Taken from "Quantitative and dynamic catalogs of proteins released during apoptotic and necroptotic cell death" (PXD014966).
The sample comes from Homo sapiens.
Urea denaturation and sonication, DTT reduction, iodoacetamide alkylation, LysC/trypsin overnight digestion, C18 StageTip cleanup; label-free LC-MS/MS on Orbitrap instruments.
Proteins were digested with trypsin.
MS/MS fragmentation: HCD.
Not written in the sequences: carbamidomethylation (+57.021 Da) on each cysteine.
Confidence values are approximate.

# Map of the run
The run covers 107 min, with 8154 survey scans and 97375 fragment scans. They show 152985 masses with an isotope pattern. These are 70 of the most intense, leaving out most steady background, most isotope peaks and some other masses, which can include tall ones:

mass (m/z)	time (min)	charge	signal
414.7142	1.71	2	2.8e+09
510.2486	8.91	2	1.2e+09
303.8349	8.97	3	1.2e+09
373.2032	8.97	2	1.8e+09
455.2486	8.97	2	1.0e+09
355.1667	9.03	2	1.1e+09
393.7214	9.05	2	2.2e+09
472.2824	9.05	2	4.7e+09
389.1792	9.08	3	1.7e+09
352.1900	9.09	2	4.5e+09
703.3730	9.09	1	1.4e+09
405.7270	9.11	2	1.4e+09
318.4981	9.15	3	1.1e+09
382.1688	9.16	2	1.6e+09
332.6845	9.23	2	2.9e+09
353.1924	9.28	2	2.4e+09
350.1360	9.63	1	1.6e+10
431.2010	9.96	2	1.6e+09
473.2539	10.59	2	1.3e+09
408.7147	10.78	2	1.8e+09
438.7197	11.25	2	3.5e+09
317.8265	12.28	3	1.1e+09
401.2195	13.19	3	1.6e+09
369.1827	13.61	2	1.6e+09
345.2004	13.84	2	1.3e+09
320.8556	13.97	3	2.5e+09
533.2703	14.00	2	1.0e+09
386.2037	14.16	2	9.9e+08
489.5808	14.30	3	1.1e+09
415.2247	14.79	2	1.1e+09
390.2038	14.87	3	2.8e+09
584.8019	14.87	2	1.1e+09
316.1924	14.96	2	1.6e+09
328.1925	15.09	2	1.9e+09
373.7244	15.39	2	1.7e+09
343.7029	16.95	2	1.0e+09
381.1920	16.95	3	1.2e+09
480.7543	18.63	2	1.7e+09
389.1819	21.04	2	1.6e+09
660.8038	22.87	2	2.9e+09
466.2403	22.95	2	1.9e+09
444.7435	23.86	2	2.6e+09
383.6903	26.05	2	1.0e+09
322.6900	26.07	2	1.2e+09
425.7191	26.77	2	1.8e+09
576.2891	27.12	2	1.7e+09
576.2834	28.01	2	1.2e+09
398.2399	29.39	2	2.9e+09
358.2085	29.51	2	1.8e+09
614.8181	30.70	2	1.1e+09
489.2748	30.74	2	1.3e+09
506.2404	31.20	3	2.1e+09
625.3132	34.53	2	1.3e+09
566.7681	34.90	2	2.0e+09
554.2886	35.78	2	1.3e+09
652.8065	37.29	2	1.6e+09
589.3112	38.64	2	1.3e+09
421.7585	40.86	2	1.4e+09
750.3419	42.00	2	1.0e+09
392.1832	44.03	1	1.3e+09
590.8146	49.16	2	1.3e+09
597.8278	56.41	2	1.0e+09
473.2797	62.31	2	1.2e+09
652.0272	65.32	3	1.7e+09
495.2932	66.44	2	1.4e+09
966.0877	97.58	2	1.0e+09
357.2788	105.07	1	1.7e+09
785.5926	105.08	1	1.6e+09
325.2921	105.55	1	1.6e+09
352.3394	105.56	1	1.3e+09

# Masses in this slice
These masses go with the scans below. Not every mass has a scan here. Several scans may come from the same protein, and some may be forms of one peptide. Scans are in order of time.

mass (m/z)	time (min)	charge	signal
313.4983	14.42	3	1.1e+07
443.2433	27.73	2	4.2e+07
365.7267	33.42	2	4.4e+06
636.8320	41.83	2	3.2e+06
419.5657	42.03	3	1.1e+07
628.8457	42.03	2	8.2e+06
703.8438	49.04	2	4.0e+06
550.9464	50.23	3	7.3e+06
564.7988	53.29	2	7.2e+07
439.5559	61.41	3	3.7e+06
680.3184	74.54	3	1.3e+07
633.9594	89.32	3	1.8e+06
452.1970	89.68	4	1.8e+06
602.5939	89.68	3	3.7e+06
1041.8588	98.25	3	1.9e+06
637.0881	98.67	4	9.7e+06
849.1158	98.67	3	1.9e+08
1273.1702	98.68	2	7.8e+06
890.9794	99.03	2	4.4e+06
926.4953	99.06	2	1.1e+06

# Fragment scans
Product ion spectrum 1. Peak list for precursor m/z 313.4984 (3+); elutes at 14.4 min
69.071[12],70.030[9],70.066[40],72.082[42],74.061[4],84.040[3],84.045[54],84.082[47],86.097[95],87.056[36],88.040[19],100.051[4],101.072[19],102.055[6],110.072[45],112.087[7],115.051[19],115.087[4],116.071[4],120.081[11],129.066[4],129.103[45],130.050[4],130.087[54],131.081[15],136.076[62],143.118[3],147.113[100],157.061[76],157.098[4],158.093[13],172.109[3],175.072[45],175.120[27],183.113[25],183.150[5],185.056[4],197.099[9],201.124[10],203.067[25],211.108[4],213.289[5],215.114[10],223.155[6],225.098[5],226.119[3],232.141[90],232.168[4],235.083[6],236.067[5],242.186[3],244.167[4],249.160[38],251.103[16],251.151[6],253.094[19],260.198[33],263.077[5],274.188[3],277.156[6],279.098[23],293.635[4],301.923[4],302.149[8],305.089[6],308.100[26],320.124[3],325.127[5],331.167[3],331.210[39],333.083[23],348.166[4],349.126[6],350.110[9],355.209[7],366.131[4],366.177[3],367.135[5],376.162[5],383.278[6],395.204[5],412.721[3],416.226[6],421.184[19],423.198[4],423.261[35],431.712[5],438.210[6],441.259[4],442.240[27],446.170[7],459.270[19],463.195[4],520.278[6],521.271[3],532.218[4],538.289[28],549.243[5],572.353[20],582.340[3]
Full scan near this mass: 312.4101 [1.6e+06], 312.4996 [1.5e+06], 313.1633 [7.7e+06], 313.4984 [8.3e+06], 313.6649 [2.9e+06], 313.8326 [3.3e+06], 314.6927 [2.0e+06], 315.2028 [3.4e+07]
Proposed peptides: {"NDHIQVGR": 0.99}
Protein: DnaJ homolog subfamily C member 10 (DNAJC10, Q8IXB1)
Fragment ions:
175.120	y1
232.141	y2
331.210	y3
459.270	y4
572.353	y5
355.209	y6^2
412.721	y7^2
367.135	b3
158.093	y1-NH3
215.114	y2-NH3
441.259	y4-H2O
442.240	y4-NH3
349.126	b3-H2O
350.110	b3-NH3
463.195	b4-NH3
87.056	a1
366.177	internal-DHI
72.082	immonium V
84.045	immonium Q-NH3
86.097	immonium L/I
88.040	immonium D
101.072	immonium Q
110.072	immonium H
112.087	immonium R-NH3

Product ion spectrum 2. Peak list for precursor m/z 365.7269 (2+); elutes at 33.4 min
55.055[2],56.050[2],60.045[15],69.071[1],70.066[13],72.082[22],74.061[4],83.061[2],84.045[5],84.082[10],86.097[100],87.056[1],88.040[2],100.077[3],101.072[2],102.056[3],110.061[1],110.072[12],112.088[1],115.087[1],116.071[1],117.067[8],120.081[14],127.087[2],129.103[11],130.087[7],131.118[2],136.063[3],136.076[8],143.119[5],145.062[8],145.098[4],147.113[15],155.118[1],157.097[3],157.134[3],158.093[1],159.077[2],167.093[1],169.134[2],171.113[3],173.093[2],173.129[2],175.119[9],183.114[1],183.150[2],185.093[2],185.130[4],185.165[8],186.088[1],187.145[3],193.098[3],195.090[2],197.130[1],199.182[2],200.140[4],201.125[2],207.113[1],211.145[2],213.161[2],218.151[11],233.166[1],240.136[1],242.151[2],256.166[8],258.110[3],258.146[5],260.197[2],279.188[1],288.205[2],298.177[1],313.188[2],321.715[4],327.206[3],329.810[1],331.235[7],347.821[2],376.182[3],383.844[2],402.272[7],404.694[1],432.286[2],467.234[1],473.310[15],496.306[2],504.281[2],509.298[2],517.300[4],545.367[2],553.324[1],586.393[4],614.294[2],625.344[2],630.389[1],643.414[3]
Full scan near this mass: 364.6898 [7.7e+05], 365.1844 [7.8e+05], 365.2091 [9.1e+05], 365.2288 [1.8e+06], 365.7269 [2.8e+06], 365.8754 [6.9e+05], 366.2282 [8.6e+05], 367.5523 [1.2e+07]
Proposed peptides: {"SGLAALAK": 0.99}
Protein: Fatty acid synthase (FASN, P49327)
Fragment ions:
147.113	y1
218.151	y2
331.235	y3
402.272	y4
473.310	y5
586.393	y6
643.414	y7
145.062	b2
258.146	b3
129.103	y1-H2O
130.087	y1-NH3
200.140	y2-H2O
201.125	y2-NH3
240.136	b3-H2O
60.045	a1
117.067	a2
143.119	internal-GL-CO
157.134	internal-LA-CO
171.113	internal-GL
185.130	internal-LA
242.151	internal-GLA
256.166	internal-LAA
313.188	internal-GLAA
327.206	internal-AALA
84.082	immonium K-NH3
86.097	immonium L/I

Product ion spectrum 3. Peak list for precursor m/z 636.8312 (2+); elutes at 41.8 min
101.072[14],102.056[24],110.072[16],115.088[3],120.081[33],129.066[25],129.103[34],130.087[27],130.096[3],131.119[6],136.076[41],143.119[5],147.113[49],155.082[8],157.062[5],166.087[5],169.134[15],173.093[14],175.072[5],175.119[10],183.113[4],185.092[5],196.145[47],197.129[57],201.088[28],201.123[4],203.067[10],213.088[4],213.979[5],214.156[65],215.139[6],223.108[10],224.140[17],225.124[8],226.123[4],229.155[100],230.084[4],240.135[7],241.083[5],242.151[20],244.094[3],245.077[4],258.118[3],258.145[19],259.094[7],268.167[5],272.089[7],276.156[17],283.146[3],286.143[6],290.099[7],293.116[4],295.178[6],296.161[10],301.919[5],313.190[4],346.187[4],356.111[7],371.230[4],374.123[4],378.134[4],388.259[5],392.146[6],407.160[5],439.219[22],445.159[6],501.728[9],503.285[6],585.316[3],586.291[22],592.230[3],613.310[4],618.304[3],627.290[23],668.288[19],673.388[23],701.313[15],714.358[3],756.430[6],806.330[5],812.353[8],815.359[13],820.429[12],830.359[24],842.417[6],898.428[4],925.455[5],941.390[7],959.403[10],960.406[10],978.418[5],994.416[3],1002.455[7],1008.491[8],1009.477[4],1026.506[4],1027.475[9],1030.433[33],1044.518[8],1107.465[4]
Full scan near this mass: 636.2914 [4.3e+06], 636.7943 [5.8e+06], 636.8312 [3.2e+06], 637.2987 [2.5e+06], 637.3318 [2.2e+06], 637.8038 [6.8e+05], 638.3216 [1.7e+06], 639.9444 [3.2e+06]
Proposed peptides: {"LQAYHTQTTPL": 0.98}
Protein: Adenylate kinase 2, mitochondrial (AK2, P54819)
Fragment ions:
229.155	y2
242.151	b2
313.190	b3
613.310	b5
714.358	b6
842.417	b7
1044.518	b9
224.140	b2-H2O
225.124	b2-NH3
295.178	b3-H2O
296.161	b3-NH3
925.455	b8-H2O
1026.506	b9-H2O
214.156	a2
585.316	a5
101.072	immonium Q
110.072	immonium H
136.076	immonium Y

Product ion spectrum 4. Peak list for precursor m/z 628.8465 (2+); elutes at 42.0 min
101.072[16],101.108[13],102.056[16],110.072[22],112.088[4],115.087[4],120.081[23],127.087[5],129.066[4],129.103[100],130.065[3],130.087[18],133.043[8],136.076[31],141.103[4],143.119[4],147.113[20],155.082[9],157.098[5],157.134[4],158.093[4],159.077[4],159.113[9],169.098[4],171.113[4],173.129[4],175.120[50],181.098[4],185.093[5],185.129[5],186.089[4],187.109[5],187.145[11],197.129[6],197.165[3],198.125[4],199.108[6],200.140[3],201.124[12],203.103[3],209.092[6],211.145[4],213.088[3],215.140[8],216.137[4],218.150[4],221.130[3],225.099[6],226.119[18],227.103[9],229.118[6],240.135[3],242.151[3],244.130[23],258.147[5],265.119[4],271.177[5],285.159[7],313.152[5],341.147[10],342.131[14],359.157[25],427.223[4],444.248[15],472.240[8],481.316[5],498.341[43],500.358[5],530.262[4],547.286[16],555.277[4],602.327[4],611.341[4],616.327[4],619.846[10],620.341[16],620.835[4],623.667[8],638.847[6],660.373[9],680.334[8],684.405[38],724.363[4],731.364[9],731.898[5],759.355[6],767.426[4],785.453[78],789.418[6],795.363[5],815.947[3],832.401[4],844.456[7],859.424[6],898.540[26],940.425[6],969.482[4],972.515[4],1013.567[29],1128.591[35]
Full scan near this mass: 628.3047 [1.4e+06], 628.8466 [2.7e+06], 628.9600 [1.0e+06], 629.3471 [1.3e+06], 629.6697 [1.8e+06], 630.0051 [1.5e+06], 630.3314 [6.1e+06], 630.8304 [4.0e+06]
Proposed peptides: {"KDDITGEPLIR": 0.99}
Protein: Adenylate kinase 2, mitochondrial (AK2, P54819)
Fragment ions:
175.120	y1
498.341	y4
684.405	y6
785.453	y7
898.540	y8
1013.567	y9
1128.591	y10
244.130	b2
359.157	b3
472.240	b4
759.355	b7
969.482	b9
158.093	y1-NH3
271.177	y2-NH3
481.316	y4-NH3
226.119	b2-H2O
227.103	b2-NH3
341.147	b3-H2O
342.131	b3-NH3
555.277	b5-H2O
101.108	a1
216.137	a2
444.248	a4
731.364	a7
619.846	precursor-H2O^2
159.077	internal-TG
187.145	internal-IT-CO
197.129	internal-IT-H2O
201.124	internal-DI-CO
211.145	internal-PL
215.140	internal-IT
229.118	internal-DI
102.056	immonium E
112.088	immonium R-NH3

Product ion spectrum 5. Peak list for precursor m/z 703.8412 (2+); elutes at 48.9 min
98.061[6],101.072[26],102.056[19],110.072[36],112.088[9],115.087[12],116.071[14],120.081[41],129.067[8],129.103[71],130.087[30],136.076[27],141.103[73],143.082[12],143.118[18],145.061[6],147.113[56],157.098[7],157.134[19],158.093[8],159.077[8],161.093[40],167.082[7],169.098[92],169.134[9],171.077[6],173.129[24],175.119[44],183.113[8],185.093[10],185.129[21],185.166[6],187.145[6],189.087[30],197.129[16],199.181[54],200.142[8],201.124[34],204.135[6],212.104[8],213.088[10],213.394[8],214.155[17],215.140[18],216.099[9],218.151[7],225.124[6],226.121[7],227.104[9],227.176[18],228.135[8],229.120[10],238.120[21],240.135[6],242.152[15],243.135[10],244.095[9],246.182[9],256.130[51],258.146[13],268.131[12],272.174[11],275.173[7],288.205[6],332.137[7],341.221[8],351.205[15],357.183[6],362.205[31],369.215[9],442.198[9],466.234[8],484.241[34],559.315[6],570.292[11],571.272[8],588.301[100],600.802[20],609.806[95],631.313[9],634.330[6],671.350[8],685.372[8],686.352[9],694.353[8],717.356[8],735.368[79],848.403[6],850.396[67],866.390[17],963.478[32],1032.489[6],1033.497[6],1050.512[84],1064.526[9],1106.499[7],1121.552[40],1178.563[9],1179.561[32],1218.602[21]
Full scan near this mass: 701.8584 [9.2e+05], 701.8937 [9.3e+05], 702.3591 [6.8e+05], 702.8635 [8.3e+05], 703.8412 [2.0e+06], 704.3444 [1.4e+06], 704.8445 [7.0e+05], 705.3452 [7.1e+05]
Proposed peptides: {"TSPASLDFPESQK": 0.99}
Protein: Chromosome alignment-maintaining phosphoprotein 1 (CHAMP1, Q96JM3)
Fragment ions:
147.113	y1
275.173	y2
362.205	y3
588.301	y5
735.368	y6
850.396	y7
963.478	y8
1050.512	y9
1121.552	y10
1218.602	y11
609.806	y11^2
189.087	b2
129.103	y1-H2O
130.087	y1-NH3
570.292	y5-H2O
571.272	y5-NH3
717.356	y6-H2O
600.802	y11-H2O^2
171.077	b2-H2O
268.131	b3-H2O
161.093	a2
258.146	a3
141.103	internal-PA-CO
157.098	internal-SP-CO
159.077	internal-AS
167.082	internal-SP-H2O
169.098	internal-PA
173.129	internal-SL-CO
183.113	internal-SL-H2O
185.093	internal-SP
201.124	internal-SL
216.099	internal-SQ
227.104	internal-PE
229.120	internal-LD
238.120	internal-SPA-H2O
256.130	internal-SPA
369.215	internal-PASL
442.198	internal-PESQ
484.241	internal-PASLD
631.313	internal-PASLDF
101.072	immonium Q
102.056	immonium E
120.081	immonium F

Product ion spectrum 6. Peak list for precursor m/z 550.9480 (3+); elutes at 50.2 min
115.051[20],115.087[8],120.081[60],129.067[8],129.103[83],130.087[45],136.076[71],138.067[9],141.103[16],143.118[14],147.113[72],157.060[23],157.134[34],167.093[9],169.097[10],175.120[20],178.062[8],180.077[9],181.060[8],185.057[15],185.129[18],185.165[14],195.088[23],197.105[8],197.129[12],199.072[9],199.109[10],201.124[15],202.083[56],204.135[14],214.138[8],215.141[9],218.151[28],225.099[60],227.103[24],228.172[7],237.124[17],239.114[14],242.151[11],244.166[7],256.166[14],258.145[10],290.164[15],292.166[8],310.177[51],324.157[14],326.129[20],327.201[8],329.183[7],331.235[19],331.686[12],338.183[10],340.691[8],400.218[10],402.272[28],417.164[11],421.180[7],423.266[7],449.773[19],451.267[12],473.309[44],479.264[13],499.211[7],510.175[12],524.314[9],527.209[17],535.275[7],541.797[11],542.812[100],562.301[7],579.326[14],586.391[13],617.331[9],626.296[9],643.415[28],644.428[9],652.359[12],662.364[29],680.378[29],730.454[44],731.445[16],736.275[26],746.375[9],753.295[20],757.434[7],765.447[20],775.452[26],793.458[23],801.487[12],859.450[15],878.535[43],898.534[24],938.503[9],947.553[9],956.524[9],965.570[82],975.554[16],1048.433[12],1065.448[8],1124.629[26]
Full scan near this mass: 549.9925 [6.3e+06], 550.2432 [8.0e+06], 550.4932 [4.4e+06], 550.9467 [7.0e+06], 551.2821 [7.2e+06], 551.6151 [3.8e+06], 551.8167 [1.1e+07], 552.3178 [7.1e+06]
Relative to scan 2, this peptide measures about 920.38 Da heavier. Shared peaks include scan 2's y1, y2, y3, y4, y5, y6 and y7. Moved by the same mass: that scan's b2 to 1065.448 (b11 here).
Proposed peptides: {"SNMGHPEPASGLAALAK": 0.99}
Protein: Fatty acid synthase (FASN, P49327)
Fragment ions:
147.113	y1
218.151	y2
331.235	y3
402.272	y4
473.309	y5
586.391	y6
643.415	y7
730.454	y8
801.487	y9
898.534	y10
449.773	y10^2
1124.629	y12
202.083	b2
527.209	b5
753.295	b7
1065.448	b11
129.103	y1-H2O
130.087	y1-NH3
201.124	y2-NH3
185.057	b2-NH3
510.175	b5-NH3
736.275	b7-NH3
417.164	b8-NH3^2
499.211	a5
242.151	internal-GLA
256.166	internal-LAA
258.145	internal-SGL
324.157	internal-PEP
326.129	internal-MGH
327.201	internal-AALA
329.183	internal-ASGL
Probably co-isolated: HSLLQTLYK, charge 2, m/z 551.82; its peaks: b2 225.099, y2 310.177, b3 338.183, b4 451.267, b5 579.326, b6 680.378, b7 793.458, y7 878.535, b8 956.524, y8 965.570

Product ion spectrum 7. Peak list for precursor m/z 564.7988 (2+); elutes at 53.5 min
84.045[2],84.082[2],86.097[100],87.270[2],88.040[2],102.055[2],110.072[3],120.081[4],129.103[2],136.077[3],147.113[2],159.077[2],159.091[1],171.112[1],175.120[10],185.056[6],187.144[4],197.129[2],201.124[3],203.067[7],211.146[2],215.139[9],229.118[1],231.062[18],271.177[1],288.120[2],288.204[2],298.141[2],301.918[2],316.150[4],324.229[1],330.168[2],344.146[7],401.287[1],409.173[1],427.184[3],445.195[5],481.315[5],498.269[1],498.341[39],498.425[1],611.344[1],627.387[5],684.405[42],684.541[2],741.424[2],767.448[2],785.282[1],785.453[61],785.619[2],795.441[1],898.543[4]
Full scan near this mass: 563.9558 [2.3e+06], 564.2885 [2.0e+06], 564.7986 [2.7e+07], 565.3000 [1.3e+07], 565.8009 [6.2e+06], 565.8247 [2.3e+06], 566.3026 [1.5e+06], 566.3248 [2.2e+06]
Relative to scan 4, the neutral mass is about 128.10 Da lighter. The peaks in common include scan 4's y1, y4, y6, y7 and y8. Moved by the same mass: that scan's b3 to 231.062 (b2 here), b4 to 344.146 (b3 here).
Proposed peptides: {"DDITGEPLIR": 0.99}
Protein: Adenylate kinase 2, mitochondrial (AK2, P54819)
Fragment ions:
175.120	y1
288.204	y2
401.287	y3
498.341	y4
627.387	y5
684.405	y6
785.453	y7
898.543	y8
231.062	b2
344.146	b3
445.195	b4
271.177	y2-NH3
481.315	y4-NH3
767.448	y7-H2O
427.184	b4-H2O
88.040	a1
203.067	a2
316.150	a3
159.077	internal-TG
187.144	internal-IT-CO
197.129	internal-IT-H2O
201.124	internal-DI-CO
211.146	internal-PL
215.139	internal-IT
229.118	internal-DI
288.120	internal-TGE
324.229	internal-PLI
330.168	internal-DIT
84.045	immonium E-H2O
86.097	immonium L/I
102.055	immonium E

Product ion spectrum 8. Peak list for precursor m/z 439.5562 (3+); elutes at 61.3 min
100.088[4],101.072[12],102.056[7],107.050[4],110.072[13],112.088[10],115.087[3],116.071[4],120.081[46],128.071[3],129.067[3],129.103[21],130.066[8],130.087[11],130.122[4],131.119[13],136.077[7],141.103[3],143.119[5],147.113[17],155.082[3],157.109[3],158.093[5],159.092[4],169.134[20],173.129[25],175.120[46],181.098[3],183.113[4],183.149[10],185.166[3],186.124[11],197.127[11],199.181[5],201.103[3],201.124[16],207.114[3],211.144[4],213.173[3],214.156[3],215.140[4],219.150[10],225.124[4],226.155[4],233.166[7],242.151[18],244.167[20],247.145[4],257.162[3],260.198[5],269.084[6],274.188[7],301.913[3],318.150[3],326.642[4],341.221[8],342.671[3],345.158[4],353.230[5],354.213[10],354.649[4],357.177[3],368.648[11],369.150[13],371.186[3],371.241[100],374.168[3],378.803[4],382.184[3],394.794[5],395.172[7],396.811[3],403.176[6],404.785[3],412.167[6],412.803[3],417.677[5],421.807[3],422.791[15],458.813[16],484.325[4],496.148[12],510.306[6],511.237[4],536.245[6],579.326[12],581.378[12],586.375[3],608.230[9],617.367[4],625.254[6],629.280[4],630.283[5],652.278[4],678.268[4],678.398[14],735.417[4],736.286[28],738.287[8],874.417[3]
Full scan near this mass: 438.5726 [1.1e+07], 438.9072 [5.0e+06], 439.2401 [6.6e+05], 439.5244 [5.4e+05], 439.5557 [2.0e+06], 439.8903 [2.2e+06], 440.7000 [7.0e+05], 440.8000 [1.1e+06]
Proposed peptides: {"LQVVDQPLPVR + an iron(III) ion in place of three protons (+52.911 Da) (site open)": 0.90}
Protein: Fatty acid synthase (FASN, P49327)
Fragment ions:
175.120	y1
274.188	y2
371.241	y3
186.124	y3^2
484.325	y4
581.378	y5
242.151	b2
341.221	b3
608.230	b5
736.286	b6
157.109	y1-H2O
158.093	y1-NH3
257.162	y2-NH3
353.230	y3-H2O
354.213	y3-NH3
225.124	b2-NH3
214.156	a2
101.072	immonium Q
112.088	immonium R-NH3

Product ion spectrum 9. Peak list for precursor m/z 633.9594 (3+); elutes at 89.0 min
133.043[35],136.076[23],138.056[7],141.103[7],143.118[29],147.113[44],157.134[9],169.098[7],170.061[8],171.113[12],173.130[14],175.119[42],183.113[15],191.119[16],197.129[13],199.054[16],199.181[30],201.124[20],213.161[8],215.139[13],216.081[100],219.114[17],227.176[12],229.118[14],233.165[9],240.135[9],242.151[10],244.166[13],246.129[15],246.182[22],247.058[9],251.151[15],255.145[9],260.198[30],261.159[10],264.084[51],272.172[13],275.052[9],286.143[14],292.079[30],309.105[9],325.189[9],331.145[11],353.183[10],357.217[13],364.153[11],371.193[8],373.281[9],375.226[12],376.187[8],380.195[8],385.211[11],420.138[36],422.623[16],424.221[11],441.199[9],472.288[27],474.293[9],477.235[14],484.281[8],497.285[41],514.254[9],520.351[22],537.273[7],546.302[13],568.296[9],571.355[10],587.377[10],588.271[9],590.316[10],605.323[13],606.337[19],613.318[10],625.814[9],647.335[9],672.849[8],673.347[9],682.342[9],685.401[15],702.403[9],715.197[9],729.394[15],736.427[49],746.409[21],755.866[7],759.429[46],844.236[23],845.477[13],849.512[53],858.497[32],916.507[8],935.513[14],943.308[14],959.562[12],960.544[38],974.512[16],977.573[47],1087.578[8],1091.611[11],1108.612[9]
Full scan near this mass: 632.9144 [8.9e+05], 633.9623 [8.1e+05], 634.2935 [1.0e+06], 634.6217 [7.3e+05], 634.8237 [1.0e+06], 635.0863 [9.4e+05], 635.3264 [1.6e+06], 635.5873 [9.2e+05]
Proposed peptides: {"M(ox)SINAEEVVVGDLVEVK, carrying an iron(III) ion in place of three protons (+52.911 Da) at an undetermined site": 0.40}
Protein: Sodium/potassium-transporting ATPase subunit alpha-1 (ATP1A1, P05023), if the peptide is right
Fragment ions:
147.113	y1
246.182	y2
375.226	y3
474.293	y4
587.377	y5
702.403	y6
759.429	y7
858.497	y8
715.197	b6
844.236	b7
943.308	b8
357.217	y3-H2O

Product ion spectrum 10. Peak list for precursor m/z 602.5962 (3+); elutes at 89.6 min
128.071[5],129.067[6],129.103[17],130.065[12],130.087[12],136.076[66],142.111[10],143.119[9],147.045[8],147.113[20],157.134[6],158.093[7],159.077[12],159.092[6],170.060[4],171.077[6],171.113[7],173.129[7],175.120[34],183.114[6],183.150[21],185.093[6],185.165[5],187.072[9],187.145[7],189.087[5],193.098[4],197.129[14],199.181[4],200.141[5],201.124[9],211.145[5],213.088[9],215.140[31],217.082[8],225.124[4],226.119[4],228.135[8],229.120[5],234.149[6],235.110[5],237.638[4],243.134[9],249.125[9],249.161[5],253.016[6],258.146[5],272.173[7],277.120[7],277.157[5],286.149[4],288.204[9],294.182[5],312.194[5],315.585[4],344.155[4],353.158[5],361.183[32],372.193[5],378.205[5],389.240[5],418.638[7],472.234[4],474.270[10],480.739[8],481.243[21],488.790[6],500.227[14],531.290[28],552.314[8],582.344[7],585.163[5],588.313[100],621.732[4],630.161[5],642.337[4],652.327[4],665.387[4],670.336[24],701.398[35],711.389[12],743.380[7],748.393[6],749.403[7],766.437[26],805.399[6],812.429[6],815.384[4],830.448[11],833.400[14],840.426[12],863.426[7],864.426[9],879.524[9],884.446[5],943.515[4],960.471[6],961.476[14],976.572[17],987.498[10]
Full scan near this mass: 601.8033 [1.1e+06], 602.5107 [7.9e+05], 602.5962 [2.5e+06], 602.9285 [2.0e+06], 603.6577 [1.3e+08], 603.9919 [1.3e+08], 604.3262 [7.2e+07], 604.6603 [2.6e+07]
Proposed peptides: {"DAFQNAYLELGGLGER with an iron(III) ion in place of three protons (+52.911 Da); the site is not settled": 0.90}
Protein: Sodium/potassium-transporting ATPase subunit alpha-1 (ATP1A1, P05023)
Fragment ions:
175.120	y1
361.183	y3
474.270	y4
237.638	y4^2
531.290	y5
588.313	y6
701.398	y7
830.448	y8
158.093	y1-NH3
286.149	y2-H2O
344.155	y3-NH3
812.429	y8-H2O
228.135	internal-LGG
136.076	immonium Y

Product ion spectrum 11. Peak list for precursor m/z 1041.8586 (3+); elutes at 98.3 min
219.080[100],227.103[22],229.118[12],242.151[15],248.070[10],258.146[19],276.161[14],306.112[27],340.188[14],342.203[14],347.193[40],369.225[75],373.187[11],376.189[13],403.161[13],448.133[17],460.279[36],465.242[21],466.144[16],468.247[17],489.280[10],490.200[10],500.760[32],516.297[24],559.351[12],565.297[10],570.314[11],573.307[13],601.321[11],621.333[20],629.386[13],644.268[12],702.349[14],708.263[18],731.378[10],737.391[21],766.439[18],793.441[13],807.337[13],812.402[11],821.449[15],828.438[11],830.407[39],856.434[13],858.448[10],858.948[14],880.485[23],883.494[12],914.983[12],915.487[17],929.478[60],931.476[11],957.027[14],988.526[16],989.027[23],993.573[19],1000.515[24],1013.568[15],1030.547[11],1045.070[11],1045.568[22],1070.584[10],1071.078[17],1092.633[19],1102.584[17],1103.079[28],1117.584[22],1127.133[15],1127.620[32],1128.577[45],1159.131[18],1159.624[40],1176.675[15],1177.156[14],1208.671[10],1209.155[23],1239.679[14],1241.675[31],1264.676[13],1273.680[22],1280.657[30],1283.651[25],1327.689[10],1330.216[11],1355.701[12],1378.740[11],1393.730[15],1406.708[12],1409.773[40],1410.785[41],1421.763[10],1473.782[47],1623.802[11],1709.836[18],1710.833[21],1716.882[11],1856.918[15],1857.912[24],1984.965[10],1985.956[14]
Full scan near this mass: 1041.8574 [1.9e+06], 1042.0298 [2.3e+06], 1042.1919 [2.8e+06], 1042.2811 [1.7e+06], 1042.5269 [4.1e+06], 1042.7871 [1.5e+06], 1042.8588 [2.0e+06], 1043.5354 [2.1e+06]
Proposed peptides: {"M(ox)ASCLEVLDLFLNQPHM(ox)VLSSFVLAEK": 0.99}
Protein: Fatty acid synthase (FASN, P49327)
Fragment ions:
276.161	y2
347.193	y3
460.279	y4
559.351	y5
793.441	y7
880.485	y8
993.573	y9
1092.633	y10
1239.679	y11
1473.782	y13
737.391	y13^2
858.448	y15^2
914.983	y16^2
988.526	y17^2
1045.070	y18^2
1102.584	y19^2
1159.131	y20^2
1208.671	y21^2
219.080	b2
306.112	b3
466.144	b4
708.263	b6
807.337	b7
258.146	y2-H2O
1070.584	y19-CH4SO^2
1264.676	y22-NH3^2
448.133	b4-H2O
342.203	internal-LEV
376.189	internal-DLF
490.200	internal-SCLE
858.948	y15^2 iso1
915.487	y16^2 iso1
989.027	y17^2 iso1
1045.568	y18^2 iso1
1071.078	y19-CH4SO^2 iso1
1103.079	y19^2 iso1
1159.624	y20^2 iso1

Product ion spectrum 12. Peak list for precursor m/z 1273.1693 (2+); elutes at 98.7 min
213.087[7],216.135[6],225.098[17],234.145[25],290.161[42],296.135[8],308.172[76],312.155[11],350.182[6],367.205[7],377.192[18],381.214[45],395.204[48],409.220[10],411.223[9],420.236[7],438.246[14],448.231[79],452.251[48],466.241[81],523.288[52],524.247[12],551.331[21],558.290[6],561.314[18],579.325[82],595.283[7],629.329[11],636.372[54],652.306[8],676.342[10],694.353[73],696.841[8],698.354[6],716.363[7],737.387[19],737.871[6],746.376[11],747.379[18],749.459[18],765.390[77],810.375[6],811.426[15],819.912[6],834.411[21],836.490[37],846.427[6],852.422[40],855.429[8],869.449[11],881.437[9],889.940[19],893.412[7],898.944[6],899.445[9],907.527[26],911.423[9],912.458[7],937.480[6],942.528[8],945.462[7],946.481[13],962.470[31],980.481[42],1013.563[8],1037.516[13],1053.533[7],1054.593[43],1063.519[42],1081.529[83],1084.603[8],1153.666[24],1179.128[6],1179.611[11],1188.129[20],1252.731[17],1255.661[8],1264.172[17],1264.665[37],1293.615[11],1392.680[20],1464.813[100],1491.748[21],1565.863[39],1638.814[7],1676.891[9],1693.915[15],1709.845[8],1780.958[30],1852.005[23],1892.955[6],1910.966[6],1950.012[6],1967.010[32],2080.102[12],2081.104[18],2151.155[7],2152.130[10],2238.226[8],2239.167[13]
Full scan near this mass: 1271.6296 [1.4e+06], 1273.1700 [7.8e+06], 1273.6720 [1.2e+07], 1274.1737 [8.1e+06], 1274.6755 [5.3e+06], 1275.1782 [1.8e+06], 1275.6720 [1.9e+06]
Proposed peptides: {"GIHSAIDASQTPDVVFASILAAFSK": 0.99}
Protein: Adenylate kinase 2, mitochondrial (AK2, P54819)
Fragment ions:
234.145	y2
381.214	y3
452.251	y4
523.288	y5
636.372	y6
749.459	y7
836.490	y8
907.527	y9
1054.593	y10
1153.666	y11
1252.731	y12
1464.813	y14
1565.863	y15
1693.915	y16
1780.958	y17
1967.010	y19
2080.102	y20
308.172	b3
395.204	b4
466.241	b5
579.325	b6
694.353	b7
765.390	b8
852.422	b9
980.481	b10
1081.529	b11
1293.615	b13
1392.680	b14
696.841	b14^2
1491.748	b15
746.376	b15^2
1638.814	b16
819.912	b16^2
1709.845	b17
855.429	b17^2
898.944	b18^2
216.135	y2-H2O
1676.891	y16-NH3
1179.611	y23-NH3^2
290.161	b3-H2O
377.192	b4-H2O
448.231	b5-H2O
561.314	b6-H2O
676.342	b7-H2O
747.379	b8-H2O
834.411	b9-H2O
962.470	b10-H2O
1063.519	b11-H2O
846.427	b17-H2O^2
889.940	b18-H2O^2
1892.955	b19-NH3
946.481	b19-H2O^2
438.246	a5
551.331	a6
1053.533	a11
1264.172	precursor-H2O^2
1264.665	precursor-NH3^2
213.087	internal-PD
225.098	internal-HS
296.135	internal-HSA
312.155	internal-PDV
409.220	internal-IHSA
411.223	internal-PDVV
558.290	internal-PDVVF
629.329	internal-PDVVFA
899.445	b18^2 iso1
2081.104	y20 iso1

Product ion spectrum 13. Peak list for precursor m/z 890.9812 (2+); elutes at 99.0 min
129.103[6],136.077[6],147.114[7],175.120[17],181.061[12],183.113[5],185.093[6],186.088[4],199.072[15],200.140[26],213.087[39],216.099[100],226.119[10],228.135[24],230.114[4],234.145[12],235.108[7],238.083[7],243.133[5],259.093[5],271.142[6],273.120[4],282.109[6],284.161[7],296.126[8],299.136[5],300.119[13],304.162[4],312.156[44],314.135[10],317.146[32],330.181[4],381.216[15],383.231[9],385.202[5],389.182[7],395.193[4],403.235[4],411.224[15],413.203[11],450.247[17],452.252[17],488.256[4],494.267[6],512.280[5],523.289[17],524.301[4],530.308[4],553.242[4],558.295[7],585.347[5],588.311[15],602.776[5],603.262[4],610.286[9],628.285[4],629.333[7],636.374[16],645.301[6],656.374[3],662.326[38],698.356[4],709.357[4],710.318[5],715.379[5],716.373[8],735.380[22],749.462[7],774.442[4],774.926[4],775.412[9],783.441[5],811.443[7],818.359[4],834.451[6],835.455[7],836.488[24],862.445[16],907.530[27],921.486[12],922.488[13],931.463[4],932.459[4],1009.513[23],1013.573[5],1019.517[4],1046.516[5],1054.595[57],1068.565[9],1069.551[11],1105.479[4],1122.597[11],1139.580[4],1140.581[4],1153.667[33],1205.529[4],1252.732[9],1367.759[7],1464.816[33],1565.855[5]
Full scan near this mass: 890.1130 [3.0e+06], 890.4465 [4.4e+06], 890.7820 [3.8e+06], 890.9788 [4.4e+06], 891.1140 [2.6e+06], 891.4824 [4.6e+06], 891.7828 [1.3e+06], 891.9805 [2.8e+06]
Relative to scan 12, this peptide measures about 764.38 Da lighter. Shared peaks include scan 12's y7, y8, y9, y10, y11, y12, y14 and y15. Moved by the same mass: scan 12's b10 to 216.099 (b2 here), b11 to 317.146 (b3 here).
Proposed peptides: {"SQTPDVVFASILAAFSK": 0.99}
Protein: Adenylate kinase 2, mitochondrial (AK2, P54819)
Fragment ions:
147.114	y1
234.145	y2
381.216	y3
452.252	y4
523.289	y5
636.374	y6
749.462	y7
836.488	y8
907.530	y9
1054.595	y10
1153.667	y11
1252.732	y12
1367.759	y13
1464.816	y14
1565.855	y15
783.441	y15^2
216.099	b2
317.146	b3
129.103	y1-H2O
774.926	y15-NH3^2
199.072	b2-NH3
299.136	b3-H2O
300.119	b3-NH3
610.286	b6-H2O
709.357	b7-H2O
185.093	internal-PD-CO
213.087	internal-PD
230.114	internal-QT
235.108	internal-FS
296.126	internal-TPD-H2O
312.156	internal-PDV
314.135	internal-TPD
403.235	internal-LAAF
411.224	internal-PDVV
413.203	internal-TPDV
558.295	internal-PDVVF
629.333	internal-PDVVFA

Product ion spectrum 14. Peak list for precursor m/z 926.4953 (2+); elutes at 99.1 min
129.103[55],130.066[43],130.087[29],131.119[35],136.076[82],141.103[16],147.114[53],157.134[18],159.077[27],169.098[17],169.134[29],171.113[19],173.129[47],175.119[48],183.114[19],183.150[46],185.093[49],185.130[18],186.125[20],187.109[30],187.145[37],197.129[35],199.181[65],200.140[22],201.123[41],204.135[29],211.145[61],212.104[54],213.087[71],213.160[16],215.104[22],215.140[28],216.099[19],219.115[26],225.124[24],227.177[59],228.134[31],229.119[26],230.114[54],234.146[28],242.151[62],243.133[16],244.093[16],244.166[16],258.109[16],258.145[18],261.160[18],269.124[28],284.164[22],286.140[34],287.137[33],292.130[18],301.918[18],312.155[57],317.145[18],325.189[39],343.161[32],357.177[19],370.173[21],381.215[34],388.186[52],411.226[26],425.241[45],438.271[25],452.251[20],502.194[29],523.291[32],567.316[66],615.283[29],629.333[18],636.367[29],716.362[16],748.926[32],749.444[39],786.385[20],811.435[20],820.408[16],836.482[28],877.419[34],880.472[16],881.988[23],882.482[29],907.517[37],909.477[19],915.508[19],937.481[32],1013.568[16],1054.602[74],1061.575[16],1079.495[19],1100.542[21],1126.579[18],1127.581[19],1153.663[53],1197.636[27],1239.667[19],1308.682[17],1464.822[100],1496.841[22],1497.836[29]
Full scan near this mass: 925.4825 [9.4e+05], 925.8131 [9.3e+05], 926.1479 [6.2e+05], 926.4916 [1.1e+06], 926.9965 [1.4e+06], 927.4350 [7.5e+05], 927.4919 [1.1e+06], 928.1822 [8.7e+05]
Relative to scan 13, the neutral mass is about 71.03 Da heavier. The peaks in common include scan 13's y4, y5, y6, y8, y9, y10, y11 and y14.
Proposed peptides: {"ASQTPDVVFASILAAFSK": 0.99}
Protein: Adenylate kinase 2, mitochondrial (AK2, P54819)
Fragment ions:
147.114	y1
234.146	y2
381.215	y3
452.251	y4
523.291	y5
636.367	y6
749.444	y7
836.482	y8
907.517	y9
1054.602	y10
1153.663	y11
1464.822	y14
159.077	b2
287.137	b3
388.186	b4
129.103	y1-H2O
130.087	y1-NH3
881.988	y17-H2O^2
882.482	y17-NH3^2
269.124	b3-H2O
370.173	b4-H2O
312.155	internal-PDV
317.145	internal-SQT
411.226	internal-PDVV
629.333	internal-PDVVFA

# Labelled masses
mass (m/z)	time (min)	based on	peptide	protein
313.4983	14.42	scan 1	NDHIQVGR	DNAJC10
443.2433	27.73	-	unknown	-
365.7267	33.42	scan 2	SGLAALAK	FASN
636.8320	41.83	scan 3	LQAYHTQTTPL	AK2
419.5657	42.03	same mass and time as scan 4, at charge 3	KDDITGEPLIR	AK2
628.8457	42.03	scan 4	KDDITGEPLIR	AK2
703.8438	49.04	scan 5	TSPASLDFPESQK	CHAMP1
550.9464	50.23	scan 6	SNMGHPEPASGLAALAK	FASN
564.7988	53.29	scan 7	DDITGEPLIR	AK2
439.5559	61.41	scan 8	LQVVDQPLPVR, carrying an iron(III) ion in place of three protons (+52.911 Da) at an undetermined site	FASN
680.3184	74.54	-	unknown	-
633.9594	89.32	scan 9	M(ox)SINAEEVVVGDLVEVK with an iron(III) ion in place of three protons (+52.911 Da) (unlocalised) (only a guess)	ATP1A1, if the peptide is right
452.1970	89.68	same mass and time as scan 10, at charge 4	DAFQNAYLELGGLGER, carrying an iron(III) ion in place of three protons (+52.911 Da) at an undetermined site	ATP1A1
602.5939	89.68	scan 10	DAFQNAYLELGGLGER with an iron(III) ion in place of three protons (+52.911 Da) (unlocalised)	ATP1A1
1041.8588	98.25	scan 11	M(ox)ASCLEVLDLFLNQPHM(ox)VLSSFVLAEK	FASN
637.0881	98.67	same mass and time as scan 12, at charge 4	GIHSAIDASQTPDVVFASILAAFSK	AK2
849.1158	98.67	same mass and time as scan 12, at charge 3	GIHSAIDASQTPDVVFASILAAFSK	AK2
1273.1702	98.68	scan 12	GIHSAIDASQTPDVVFASILAAFSK	AK2
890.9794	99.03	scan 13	SQTPDVVFASILAAFSK	AK2
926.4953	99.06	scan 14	ASQTPDVVFASILAAFSK	AK2

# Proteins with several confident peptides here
- Scans 2, 6, 8 and 11: 4 peptides of Fatty acid synthase (FASN, P49327). These scans cover residues 327-343, 374-384 and 2088-2114 of its 2511 residues.
- Scans 3, 4, 7, 12, 13 and 14: 6 peptides of Adenylate kinase 2, mitochondrial (AK2, P54819). These scans cover residues 164-174, 187-197 and 205-229 of its 239 residues.